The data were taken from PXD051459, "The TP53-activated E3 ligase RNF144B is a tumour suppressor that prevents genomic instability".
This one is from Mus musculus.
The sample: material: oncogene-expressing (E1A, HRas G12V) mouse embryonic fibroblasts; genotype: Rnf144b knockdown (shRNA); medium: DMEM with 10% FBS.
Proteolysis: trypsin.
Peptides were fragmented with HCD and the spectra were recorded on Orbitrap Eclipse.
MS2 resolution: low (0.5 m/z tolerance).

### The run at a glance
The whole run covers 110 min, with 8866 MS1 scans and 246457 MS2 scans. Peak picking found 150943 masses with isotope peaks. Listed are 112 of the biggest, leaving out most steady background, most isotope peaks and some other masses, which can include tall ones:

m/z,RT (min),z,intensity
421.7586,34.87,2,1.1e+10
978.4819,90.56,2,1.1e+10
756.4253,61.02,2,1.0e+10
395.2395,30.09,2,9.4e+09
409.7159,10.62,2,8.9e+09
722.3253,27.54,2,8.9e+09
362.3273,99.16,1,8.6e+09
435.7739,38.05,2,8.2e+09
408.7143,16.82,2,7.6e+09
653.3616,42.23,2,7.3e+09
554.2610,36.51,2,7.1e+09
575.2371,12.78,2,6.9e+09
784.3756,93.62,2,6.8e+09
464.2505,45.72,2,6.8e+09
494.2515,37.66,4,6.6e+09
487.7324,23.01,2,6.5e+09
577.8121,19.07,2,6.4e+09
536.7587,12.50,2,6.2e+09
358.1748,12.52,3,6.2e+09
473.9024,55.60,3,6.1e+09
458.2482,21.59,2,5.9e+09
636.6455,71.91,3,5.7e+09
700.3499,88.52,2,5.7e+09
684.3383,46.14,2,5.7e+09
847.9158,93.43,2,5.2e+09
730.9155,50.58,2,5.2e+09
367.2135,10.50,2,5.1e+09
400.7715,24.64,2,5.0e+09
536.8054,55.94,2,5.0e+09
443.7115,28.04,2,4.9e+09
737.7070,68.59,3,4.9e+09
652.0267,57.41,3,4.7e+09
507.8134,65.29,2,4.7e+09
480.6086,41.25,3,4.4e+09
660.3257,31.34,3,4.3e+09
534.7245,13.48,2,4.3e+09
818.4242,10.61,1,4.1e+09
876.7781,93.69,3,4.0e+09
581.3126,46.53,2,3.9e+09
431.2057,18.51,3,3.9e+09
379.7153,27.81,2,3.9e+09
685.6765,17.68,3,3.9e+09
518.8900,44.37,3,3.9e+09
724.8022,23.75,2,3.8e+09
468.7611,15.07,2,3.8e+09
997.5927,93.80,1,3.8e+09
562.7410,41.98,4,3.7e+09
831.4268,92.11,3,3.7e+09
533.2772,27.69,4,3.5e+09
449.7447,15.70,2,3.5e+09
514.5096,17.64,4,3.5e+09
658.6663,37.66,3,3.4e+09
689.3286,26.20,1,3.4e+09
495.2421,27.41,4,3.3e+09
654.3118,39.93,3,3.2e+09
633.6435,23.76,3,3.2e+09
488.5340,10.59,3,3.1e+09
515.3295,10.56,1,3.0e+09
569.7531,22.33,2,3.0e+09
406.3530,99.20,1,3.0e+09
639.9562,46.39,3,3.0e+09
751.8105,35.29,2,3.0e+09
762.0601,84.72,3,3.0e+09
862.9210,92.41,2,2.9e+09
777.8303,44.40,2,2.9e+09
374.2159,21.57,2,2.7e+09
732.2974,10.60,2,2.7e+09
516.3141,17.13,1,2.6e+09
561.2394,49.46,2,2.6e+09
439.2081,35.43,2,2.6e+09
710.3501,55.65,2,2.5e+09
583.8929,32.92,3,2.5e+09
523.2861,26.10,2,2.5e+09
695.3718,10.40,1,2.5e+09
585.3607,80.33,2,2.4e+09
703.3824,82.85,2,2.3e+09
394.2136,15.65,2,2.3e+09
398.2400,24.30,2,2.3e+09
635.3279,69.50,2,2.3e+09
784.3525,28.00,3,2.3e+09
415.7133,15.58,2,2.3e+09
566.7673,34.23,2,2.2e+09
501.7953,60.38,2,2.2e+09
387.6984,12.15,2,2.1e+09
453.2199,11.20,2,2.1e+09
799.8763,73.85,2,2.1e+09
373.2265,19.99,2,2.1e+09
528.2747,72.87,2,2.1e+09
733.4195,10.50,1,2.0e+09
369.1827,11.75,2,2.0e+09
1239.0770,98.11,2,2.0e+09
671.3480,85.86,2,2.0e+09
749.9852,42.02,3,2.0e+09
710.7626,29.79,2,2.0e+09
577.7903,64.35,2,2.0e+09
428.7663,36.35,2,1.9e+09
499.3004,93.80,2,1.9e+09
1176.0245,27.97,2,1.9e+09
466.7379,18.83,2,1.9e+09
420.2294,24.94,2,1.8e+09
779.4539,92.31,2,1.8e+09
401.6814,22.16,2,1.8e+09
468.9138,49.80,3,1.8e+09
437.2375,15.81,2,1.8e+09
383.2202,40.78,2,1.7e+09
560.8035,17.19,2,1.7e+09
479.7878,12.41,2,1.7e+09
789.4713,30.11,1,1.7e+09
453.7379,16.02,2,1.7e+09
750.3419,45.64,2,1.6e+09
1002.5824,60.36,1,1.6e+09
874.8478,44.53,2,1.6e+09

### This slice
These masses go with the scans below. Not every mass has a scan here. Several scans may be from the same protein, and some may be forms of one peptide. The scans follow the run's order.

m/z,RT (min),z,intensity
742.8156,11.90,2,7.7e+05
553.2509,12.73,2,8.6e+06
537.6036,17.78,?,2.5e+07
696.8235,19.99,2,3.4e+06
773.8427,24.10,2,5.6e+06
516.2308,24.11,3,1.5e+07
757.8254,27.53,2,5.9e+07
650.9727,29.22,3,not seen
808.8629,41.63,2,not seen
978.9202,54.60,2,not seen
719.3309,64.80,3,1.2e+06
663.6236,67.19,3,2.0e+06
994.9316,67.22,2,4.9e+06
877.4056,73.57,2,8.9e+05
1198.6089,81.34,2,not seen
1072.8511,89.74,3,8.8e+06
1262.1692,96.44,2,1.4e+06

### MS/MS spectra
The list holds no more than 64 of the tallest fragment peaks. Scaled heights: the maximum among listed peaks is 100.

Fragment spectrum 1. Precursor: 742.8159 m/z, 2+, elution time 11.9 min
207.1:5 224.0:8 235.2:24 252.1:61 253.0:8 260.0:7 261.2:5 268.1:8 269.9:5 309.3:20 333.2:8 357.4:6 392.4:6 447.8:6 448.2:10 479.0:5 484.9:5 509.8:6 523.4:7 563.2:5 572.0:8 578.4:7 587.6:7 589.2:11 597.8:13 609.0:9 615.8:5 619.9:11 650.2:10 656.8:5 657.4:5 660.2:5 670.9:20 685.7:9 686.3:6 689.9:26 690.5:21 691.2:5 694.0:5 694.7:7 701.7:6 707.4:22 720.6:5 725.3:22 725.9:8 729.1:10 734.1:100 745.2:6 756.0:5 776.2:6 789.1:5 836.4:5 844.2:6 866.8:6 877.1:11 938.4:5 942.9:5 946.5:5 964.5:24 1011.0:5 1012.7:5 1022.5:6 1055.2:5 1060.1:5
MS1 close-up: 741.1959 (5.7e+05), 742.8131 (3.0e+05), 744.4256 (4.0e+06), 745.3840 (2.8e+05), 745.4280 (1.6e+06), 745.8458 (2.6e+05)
Fragment ions:
224.0 → a2
235.2 → b2-NH3
252.1 → b2
309.3 → b3
333.2 → y3
448.2 → y4
563.2 → y5
589.2 → y12²⁺
650.2 → y6
685.7 → y14²⁺
707.4 → y7
734.1 → p-H2O²⁺
946.5 → y10-H2O
964.5 → y10
Sequence: NHGPDSGIGSDN[+0.9840]GEK, probability 98%
Protein: Leucine-rich repeat and calponin homology domain-containing protein 2 (Lrch2, Q3UMG5)

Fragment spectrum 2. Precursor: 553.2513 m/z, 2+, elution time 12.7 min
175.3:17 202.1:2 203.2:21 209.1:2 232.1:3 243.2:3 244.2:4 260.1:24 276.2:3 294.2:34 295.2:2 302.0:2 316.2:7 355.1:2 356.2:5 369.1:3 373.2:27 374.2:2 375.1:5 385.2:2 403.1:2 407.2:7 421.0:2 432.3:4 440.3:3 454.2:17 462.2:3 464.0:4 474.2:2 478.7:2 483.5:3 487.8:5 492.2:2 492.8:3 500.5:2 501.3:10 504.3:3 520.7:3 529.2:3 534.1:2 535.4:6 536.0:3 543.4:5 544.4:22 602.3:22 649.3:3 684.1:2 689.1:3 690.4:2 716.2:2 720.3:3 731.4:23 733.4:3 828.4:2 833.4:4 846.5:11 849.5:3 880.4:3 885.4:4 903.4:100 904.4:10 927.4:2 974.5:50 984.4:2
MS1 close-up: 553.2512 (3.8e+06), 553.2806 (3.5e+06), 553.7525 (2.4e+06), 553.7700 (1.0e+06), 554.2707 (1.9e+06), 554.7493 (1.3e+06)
Fragment ions:
175.3 → y1 or a2
203.2 → b2
232.1 → a3
260.1 → b3
276.2 → y2
356.2 → y3-NH3
373.2 → y3
374.2 → y3 isotope
375.1 → b4
487.8 → y9²⁺
501.3 → y4
504.3 → b5
544.4 → p-H2O²⁺
602.3 → y5
731.4 → y6
733.4 → b7
828.4 → y7-H2O
846.5 → y7
885.4 → y8-H2O
903.4 → y8
904.4 → y8 isotope
974.5 → y9
Sequence: MAGDETQPTR, probability 99%
Protein: Isoform 2 of Splicing regulatory glutamine/lysine-rich protein 1 (Srek1, Q8BZX4-2) (or a close relative)

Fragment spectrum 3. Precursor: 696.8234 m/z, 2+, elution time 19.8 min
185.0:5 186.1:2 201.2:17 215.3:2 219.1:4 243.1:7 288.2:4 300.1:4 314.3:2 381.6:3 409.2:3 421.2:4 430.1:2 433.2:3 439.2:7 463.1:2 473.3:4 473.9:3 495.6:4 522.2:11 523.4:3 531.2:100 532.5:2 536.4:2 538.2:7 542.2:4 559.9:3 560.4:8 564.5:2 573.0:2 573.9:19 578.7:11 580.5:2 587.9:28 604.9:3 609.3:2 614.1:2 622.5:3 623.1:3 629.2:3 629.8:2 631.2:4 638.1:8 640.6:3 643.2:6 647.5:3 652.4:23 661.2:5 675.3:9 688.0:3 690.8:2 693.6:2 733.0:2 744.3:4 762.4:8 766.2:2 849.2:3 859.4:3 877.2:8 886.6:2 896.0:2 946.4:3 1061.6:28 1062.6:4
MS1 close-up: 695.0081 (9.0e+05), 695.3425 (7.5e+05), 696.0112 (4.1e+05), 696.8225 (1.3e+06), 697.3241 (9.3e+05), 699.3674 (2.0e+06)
Fragment ions:
185.0 → b2
201.2 → y2-H2O
219.1 → y2
409.2 → b4
522.2 → b10-H2O²⁺
531.2 → b10²⁺
538.2 → b5
578.7 → b11-H2O²⁺
587.9 → b11²⁺
652.4 → b12²⁺ or y12-H2O²⁺
675.3 → b6
744.3 → b7-H2O
762.4 → b7
859.4 → b8
946.4 → b9
1061.6 → b10
1062.6 → b10 isotope
Sequence: AISHEHSPSDLEA, probability 99%
Protein: Serine/threonine-protein phosphatase 2A 65 kDa regulatory subunit A alpha isoform (Ppp2r1a, Q76MZ3)

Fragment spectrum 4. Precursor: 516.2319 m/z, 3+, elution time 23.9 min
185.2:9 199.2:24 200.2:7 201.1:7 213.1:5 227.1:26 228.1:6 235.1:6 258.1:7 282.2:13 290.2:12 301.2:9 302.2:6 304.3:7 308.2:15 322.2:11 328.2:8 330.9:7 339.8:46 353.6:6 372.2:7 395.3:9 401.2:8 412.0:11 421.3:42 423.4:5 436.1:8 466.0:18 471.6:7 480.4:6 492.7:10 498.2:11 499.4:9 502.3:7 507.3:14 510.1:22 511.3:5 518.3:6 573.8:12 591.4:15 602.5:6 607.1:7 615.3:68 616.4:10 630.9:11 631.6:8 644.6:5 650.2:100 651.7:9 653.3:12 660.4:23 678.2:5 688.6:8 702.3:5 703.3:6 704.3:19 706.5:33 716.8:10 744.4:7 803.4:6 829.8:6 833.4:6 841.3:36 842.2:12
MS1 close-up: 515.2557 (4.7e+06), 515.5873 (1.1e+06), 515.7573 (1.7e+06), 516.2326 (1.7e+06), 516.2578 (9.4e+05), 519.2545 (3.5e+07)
Fragment ions:
185.2 → a2
213.1 → b2
227.1 → y2-NH3
304.3 → b5²⁺
308.2 → y5²⁺
353.6 → b6²⁺
421.3 → y7²⁺
510.1 → b4
511.3 → b4 isotope
518.3 → y4
607.1 → b5
615.3 → y5
616.4 → y5 isotope
716.8 → y12²⁺
744.4 → y6
803.4 → b7
841.3 → y7
842.2 → y7 isotope
Sequence: DPC[+57.0215]HPVPEPC[+57.0215]NPK, probability 99%
Protein: Cornifin-A (Sprr1a, Q62266)

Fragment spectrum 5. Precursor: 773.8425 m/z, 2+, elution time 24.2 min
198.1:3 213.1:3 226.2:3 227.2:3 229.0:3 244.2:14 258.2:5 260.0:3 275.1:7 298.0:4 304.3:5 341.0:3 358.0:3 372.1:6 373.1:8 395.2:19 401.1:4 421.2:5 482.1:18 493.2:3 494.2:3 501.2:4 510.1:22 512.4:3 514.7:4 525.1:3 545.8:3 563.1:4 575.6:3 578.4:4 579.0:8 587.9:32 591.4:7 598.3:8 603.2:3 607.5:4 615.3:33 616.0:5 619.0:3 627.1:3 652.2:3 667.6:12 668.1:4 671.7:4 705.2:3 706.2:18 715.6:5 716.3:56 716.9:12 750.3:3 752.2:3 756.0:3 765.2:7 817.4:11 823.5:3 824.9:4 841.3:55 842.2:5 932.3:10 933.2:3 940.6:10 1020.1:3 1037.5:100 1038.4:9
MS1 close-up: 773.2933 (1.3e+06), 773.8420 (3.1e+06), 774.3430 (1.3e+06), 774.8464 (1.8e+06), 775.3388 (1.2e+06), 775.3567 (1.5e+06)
The same neutral mass as scan 4, in a different charge state and at about the same time. The peaks in common include that scan's b2, b4, y5, y7 and y7²⁺.
Fragment ions:
213.1 → b2
227.2 → y2-NH3
244.2 → y2
373.1 → b3
421.2 → y7²⁺
482.1 → a4
501.2 → y4-NH3
510.1 → b4
579.0 → y10-H2O²⁺
587.9 → y10²⁺
598.3 → y5-NH3
615.3 → y5
667.6 → y11²⁺
706.2 → b6
716.3 → y12²⁺
841.3 → y7
842.2 → y7 isotope
932.3 → b8
933.2 → b8 isotope
940.6 → y8
1037.5 → y9
1038.4 → y9 isotope
Sequence: DPC[+57.0215]HPVPEPC[+57.0215]NPK, probability 99%
Protein: Cornifin-A (Sprr1a, Q62266)

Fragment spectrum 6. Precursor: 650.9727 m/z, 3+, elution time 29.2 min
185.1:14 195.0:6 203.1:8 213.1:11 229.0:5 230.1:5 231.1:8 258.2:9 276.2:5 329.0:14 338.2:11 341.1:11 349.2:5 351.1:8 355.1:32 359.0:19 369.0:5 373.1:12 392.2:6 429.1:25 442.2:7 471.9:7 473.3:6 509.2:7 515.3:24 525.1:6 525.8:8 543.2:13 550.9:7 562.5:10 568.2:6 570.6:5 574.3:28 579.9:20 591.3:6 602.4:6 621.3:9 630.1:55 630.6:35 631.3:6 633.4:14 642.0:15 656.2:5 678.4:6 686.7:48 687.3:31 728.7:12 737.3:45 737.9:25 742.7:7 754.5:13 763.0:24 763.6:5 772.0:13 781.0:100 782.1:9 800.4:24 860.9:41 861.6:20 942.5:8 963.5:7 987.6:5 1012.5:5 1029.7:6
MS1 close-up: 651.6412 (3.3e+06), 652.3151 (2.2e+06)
Fragment ions:
203.1 → a2
213.1 → b2-H2O
231.1 → b2
258.2 → y2-H2O
276.2 → y2
373.1 → b3-H2O
471.9 → y8²⁺
515.3 → y9²⁺
574.3 → y5
579.9 → y10²⁺
621.3 → y11-H2O²⁺
630.1 → y11²⁺
686.7 → y12²⁺
737.3 → y13²⁺
772.0 → y14-H2O²⁺
781.0 → y14²⁺
860.9 → y15²⁺
942.5 → y8
1029.7 → y9
Sequence: ETC[+57.0215]STLTESPRN[+0.9840]GLQEK, probability 95%
Protein: Enhancer of mRNA-decapping protein 4 (Edc4, Q3UJB9)

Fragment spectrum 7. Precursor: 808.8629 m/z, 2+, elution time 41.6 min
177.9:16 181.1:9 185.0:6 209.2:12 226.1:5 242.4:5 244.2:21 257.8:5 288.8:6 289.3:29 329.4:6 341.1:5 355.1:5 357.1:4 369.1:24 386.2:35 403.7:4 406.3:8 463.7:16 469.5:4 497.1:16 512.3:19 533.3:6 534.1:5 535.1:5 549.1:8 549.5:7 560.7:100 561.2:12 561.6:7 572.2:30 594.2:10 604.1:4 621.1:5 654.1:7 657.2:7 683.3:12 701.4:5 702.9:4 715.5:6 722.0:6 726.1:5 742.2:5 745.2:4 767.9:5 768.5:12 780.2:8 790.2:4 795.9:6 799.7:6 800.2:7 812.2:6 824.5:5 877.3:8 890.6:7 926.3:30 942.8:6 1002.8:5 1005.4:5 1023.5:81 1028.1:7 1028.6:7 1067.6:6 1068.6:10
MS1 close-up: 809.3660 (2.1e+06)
Fragment ions:
181.1 → a2
209.2 → b2
226.1 → y2-H2O
244.2 → y2
341.1 → a3
369.1 → b3
463.7 → y8²⁺
497.1 → b4
512.3 → y9²⁺
560.7 → y10²⁺
572.2 → y5
594.2 → b5
683.3 → y6-H2O
812.2 → y7-NH3
926.3 → y8
1005.4 → y9-H2O
1023.5 → y9
Sequence: [-17.0265]-QPC[+57.0215]QPPPQEPC[+57.0215]APK, probability 99%
Protein: Cornifin-A (Sprr1a, Q62266)

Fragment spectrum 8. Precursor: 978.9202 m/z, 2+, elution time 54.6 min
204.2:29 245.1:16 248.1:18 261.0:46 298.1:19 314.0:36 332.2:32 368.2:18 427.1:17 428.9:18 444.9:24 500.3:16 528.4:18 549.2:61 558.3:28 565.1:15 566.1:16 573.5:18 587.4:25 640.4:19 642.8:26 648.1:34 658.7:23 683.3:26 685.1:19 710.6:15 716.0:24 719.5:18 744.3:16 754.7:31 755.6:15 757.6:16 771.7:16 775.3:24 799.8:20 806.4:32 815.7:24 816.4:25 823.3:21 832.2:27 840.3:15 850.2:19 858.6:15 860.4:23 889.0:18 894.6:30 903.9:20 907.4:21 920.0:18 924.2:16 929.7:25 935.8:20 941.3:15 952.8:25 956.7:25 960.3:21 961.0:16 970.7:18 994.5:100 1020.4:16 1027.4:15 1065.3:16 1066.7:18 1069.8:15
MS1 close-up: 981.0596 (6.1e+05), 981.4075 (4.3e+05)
Fragment ions:
245.1 → b2
314.0 → b3-H2O
332.2 → b3
427.1 → b4-H2O
549.2 → y5
558.3 → b5-H2O
648.1 → y6
719.5 → y7
806.4 → y8
816.4 → b7-H2O
907.4 → y9
994.5 → y10
Sequence: EDSIMEEESTSAVSEASR, probability 99%
Protein: E3 ubiquitin-protein ligase UBR1 (Ubr1, O70481)

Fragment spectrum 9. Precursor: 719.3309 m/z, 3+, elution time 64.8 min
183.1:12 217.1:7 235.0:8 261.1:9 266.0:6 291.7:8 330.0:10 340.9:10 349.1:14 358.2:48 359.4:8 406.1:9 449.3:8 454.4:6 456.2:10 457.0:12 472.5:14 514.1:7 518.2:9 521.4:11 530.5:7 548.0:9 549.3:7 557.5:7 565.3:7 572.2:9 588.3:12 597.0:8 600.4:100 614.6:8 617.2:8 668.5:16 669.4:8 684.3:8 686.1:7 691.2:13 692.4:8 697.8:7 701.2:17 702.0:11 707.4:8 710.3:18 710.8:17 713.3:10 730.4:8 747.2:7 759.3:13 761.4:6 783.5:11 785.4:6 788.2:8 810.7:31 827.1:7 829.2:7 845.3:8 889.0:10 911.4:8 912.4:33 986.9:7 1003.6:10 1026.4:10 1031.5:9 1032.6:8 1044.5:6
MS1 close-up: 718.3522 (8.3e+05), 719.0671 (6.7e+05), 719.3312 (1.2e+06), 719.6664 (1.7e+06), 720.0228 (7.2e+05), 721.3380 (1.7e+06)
Fragment ions:
261.1 → y2
358.2 → y3
406.1 → b7²⁺
454.4 → b4-H2O
472.5 → b4
514.1 → b9²⁺
521.4 → y4
600.4 → b5
668.5 → y5
669.4 → y5 isotope
730.4 → y12²⁺
783.5 → y6
810.7 → b7
911.4 → b8
912.4 → y7
1026.4 → b9 or y8-NH3
Sequence: RMPSQPLTDSMEDFYPNK, probability 99%
Protein: Leucine-rich repeat and calponin homology domain-containing protein 2 (Lrch2, Q3UMG5)

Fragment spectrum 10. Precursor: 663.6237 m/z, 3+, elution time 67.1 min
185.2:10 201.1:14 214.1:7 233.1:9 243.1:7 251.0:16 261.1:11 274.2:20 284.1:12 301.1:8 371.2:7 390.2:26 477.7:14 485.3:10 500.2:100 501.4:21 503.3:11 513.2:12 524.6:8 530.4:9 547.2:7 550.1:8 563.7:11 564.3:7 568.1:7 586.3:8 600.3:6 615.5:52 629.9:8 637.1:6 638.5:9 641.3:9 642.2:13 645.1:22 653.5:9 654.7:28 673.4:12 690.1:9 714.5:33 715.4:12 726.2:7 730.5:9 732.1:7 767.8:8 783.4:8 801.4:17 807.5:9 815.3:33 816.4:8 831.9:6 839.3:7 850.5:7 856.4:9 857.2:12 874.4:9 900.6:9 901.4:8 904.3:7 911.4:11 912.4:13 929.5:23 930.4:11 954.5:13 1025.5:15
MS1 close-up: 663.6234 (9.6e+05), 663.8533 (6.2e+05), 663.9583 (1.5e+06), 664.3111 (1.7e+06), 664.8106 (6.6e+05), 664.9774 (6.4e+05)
Fragment ions:
274.2 → y2
284.1 → b2-NH3
301.1 → b2
500.2 → y4
501.4 → y4 isotope
513.2 → b4-NH3
615.5 → y5
638.5 → b10²⁺
690.1 → b5
714.5 → y6
715.4 → y6 isotope
730.5 → y12²⁺
815.3 → y7
816.4 → y7 isotope
856.4 → b7-H2O
874.4 → b7
929.5 → y8
930.4 → y8 isotope
Sequence: WNDNC[+57.0215]PSWNTVDPEVR, probability 99%
Protein: Calpain-2 catalytic subunit (Capn2, O08529)

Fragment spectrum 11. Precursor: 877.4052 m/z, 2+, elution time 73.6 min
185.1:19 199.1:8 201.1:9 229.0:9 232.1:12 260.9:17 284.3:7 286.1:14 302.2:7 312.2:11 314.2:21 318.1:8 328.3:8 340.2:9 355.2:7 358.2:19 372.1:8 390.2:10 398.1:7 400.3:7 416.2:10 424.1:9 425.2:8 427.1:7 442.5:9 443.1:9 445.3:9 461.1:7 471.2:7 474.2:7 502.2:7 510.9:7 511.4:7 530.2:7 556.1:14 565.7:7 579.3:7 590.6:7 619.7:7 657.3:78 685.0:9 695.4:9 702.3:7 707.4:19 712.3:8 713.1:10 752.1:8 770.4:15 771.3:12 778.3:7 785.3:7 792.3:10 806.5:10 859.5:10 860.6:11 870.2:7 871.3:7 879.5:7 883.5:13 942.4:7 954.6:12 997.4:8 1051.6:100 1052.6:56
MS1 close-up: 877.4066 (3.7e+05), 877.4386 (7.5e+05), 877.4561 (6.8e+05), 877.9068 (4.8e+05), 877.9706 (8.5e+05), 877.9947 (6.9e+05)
Fragment ions:
199.1 → b2-H2O
232.1 → y2
286.1 → a3
302.2 → y3-NH3
314.2 → b3
358.2 → y4-H2O
443.1 → b4
702.3 → b7
707.4 → y7
806.5 → y8
1052.6 → y10
Sequence: ESPEGDSFVVPAYGSGR, probability 90%
Protein: Protein naked cuticle homolog 2 (Nkd2, Q8VE28)

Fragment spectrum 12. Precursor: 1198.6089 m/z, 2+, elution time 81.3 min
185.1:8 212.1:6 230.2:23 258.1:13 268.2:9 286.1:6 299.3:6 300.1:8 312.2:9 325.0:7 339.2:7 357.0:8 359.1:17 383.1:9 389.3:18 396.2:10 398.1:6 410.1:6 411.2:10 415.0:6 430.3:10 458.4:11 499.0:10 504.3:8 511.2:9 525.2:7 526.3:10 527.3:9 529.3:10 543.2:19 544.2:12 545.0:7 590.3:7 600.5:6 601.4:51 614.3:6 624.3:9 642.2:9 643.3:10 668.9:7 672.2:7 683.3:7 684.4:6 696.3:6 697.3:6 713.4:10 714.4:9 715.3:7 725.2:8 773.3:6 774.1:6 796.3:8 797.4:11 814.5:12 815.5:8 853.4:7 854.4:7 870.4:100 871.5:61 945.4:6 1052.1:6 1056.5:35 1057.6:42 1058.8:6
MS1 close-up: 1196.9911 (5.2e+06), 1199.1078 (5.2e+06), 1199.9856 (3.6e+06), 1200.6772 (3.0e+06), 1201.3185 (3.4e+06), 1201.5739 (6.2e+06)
Fragment ions:
185.1 → b2
258.1 → a3 or y2-H2O
268.2 → b3-H2O
286.1 → b3
389.3 → y3
396.2 → b4-H2O
504.3 → y4
525.2 → b5-H2O
526.3 → b5-NH3
543.2 → b5
601.4 → y5
614.3 → a6
624.3 → b6-H2O
642.2 → b6
672.2 → y6
696.3 → b7-NH3
713.4 → b7
773.3 → y7
796.3 → b8-H2O
797.4 → b8-NH3
814.5 → b8
815.5 → b8 isotope
853.4 → y8-NH3
870.4 → y8
871.5 → y8 isotope
1056.5 → y9
Sequence: ALTQEVATPDSQVWPTAPDITR, probability 99%
Protein: Enhancer of mRNA-decapping protein 4 (Edc4, Q3UJB9)

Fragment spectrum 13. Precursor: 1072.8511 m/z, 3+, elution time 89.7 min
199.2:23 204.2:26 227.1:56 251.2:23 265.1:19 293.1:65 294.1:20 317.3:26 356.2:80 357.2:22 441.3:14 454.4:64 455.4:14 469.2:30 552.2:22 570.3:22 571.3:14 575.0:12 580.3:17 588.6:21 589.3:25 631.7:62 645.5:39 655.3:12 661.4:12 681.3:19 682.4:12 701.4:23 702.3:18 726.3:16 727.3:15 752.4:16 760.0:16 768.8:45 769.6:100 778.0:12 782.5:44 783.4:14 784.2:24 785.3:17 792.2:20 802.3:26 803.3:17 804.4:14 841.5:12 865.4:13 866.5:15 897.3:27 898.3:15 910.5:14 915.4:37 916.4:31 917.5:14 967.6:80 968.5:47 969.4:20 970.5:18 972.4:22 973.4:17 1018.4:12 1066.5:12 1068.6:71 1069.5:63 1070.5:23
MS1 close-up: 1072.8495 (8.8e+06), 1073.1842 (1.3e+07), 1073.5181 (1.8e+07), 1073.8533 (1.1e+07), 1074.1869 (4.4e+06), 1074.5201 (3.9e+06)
Fragment ions:
204.2 → y2
317.3 → y3
454.4 → y4
455.4 → y4 isotope
645.5 → b12²⁺
681.3 → y6 or y18³⁺
701.4 → b6
782.5 → y7
783.4 → y7 isotope
802.3 → b7
803.3 → b7 isotope
910.5 → y8
915.4 → b8
967.6 → y9
968.5 → y9 isotope
972.4 → b9
973.4 → b9 isotope
1068.6 → y10
Sequence: MGEDMHTIGFGIYEVPEELTGQTNIHLGK, probability 99%
Protein: Calpain-2 catalytic subunit (Capn2, O08529)

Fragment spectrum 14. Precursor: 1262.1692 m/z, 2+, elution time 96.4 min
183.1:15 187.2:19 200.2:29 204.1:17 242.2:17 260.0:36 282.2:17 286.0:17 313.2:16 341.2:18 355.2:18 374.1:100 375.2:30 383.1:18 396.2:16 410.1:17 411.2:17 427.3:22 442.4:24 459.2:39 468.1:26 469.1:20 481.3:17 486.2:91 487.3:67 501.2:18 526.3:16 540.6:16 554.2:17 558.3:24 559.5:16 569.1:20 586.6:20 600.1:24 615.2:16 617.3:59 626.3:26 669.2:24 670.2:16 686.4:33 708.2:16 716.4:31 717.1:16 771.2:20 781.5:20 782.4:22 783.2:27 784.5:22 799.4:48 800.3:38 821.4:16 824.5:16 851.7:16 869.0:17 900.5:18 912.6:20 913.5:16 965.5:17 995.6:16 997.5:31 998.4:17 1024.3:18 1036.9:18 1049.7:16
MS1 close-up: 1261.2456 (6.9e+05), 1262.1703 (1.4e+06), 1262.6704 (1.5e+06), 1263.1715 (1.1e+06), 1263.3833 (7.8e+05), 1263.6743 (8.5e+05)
Fragment ions:
260.0 → b2
374.1 → b3
375.2 → b3 isotope
459.2 → a4
486.2 → y4
558.3 → b5
617.3 → y5
686.4 → b6
716.4 → y6
782.4 → b7-NH3
799.4 → b7
900.5 → y8
912.6 → b8
Sequence: C[+57.0215]VNIAQLLPQEDLEALVMPTLR, probability 99%
Protein: Serine/threonine-protein phosphatase 2A 65 kDa regulatory subunit A alpha isoform (Ppp2r1a, Q76MZ3)

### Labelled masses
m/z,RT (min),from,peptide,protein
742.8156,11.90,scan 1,NHGPDSGIGSDN[+0.9840]GEK,Lrch2
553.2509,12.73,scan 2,MAGDETQPTR,Srek1 (or a close relative)
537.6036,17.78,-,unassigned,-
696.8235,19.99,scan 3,AISHEHSPSDLEA,Ppp2r1a
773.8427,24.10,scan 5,DPC[+57.0215]HPVPEPC[+57.0215]NPK,Sprr1a
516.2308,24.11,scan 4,DPC[+57.0215]HPVPEPC[+57.0215]NPK,Sprr1a
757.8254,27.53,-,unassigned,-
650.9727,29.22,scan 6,ETC[+57.0215]STLTESPRN[+0.9840]GLQEK,Edc4
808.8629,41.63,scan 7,[-17.0265]-QPC[+57.0215]QPPPQEPC[+57.0215]APK,Sprr1a
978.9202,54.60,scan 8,EDSIMEEESTSAVSEASR,Ubr1
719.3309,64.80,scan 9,RMPSQPLTDSMEDFYPNK,Lrch2
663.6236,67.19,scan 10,WNDNC[+57.0215]PSWNTVDPEVR,Capn2
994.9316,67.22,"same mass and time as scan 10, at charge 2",WNDNC[+57.0215]PSWNTVDPEVR,Capn2
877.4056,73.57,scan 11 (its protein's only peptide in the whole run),ESPEGDSFVVPAYGSGR,Nkd2 (rests on one peptide)
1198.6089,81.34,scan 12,ALTQEVATPDSQVWPTAPDITR,Edc4
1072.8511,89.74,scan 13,MGEDMHTIGFGIYEVPEELTGQTNIHLGK,Capn2
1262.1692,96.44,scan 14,C[+57.0215]VNIAQLLPQEDLEALVMPTLR,Ppp2r1a

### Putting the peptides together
- Scans 1 and 9: 2 peptides of Leucine-rich repeat and calponin homology domain-containing protein 2 (Lrch2, Q3UMG5). These scans cover residues 332-364 of its 773 residues.
- Scans 3 and 14: 2 peptides of Serine/threonine-protein phosphatase 2A 65 kDa regulatory subunit A alpha isoform (Ppp2r1a, Q76MZ3). These scans cover residues 114-126 and 228-249 of its 589 residues.
- Scans 4, 5 and 7: 2 peptides of Cornifin-A (Sprr1a, Q62266). These scans cover residues 23-36 and 39-51 of its 144 residues.
- Scans 6 and 12: 2 peptides of Enhancer of mRNA-decapping protein 4 (Edc4, Q3UJB9). These scans cover residues 819-857 of its 1406 residues.
- Scans 10 and 13: 2 peptides of Calpain-2 catalytic subunit (Capn2, O08529). These scans cover residues 297-312 and 422-450 of its 700 residues.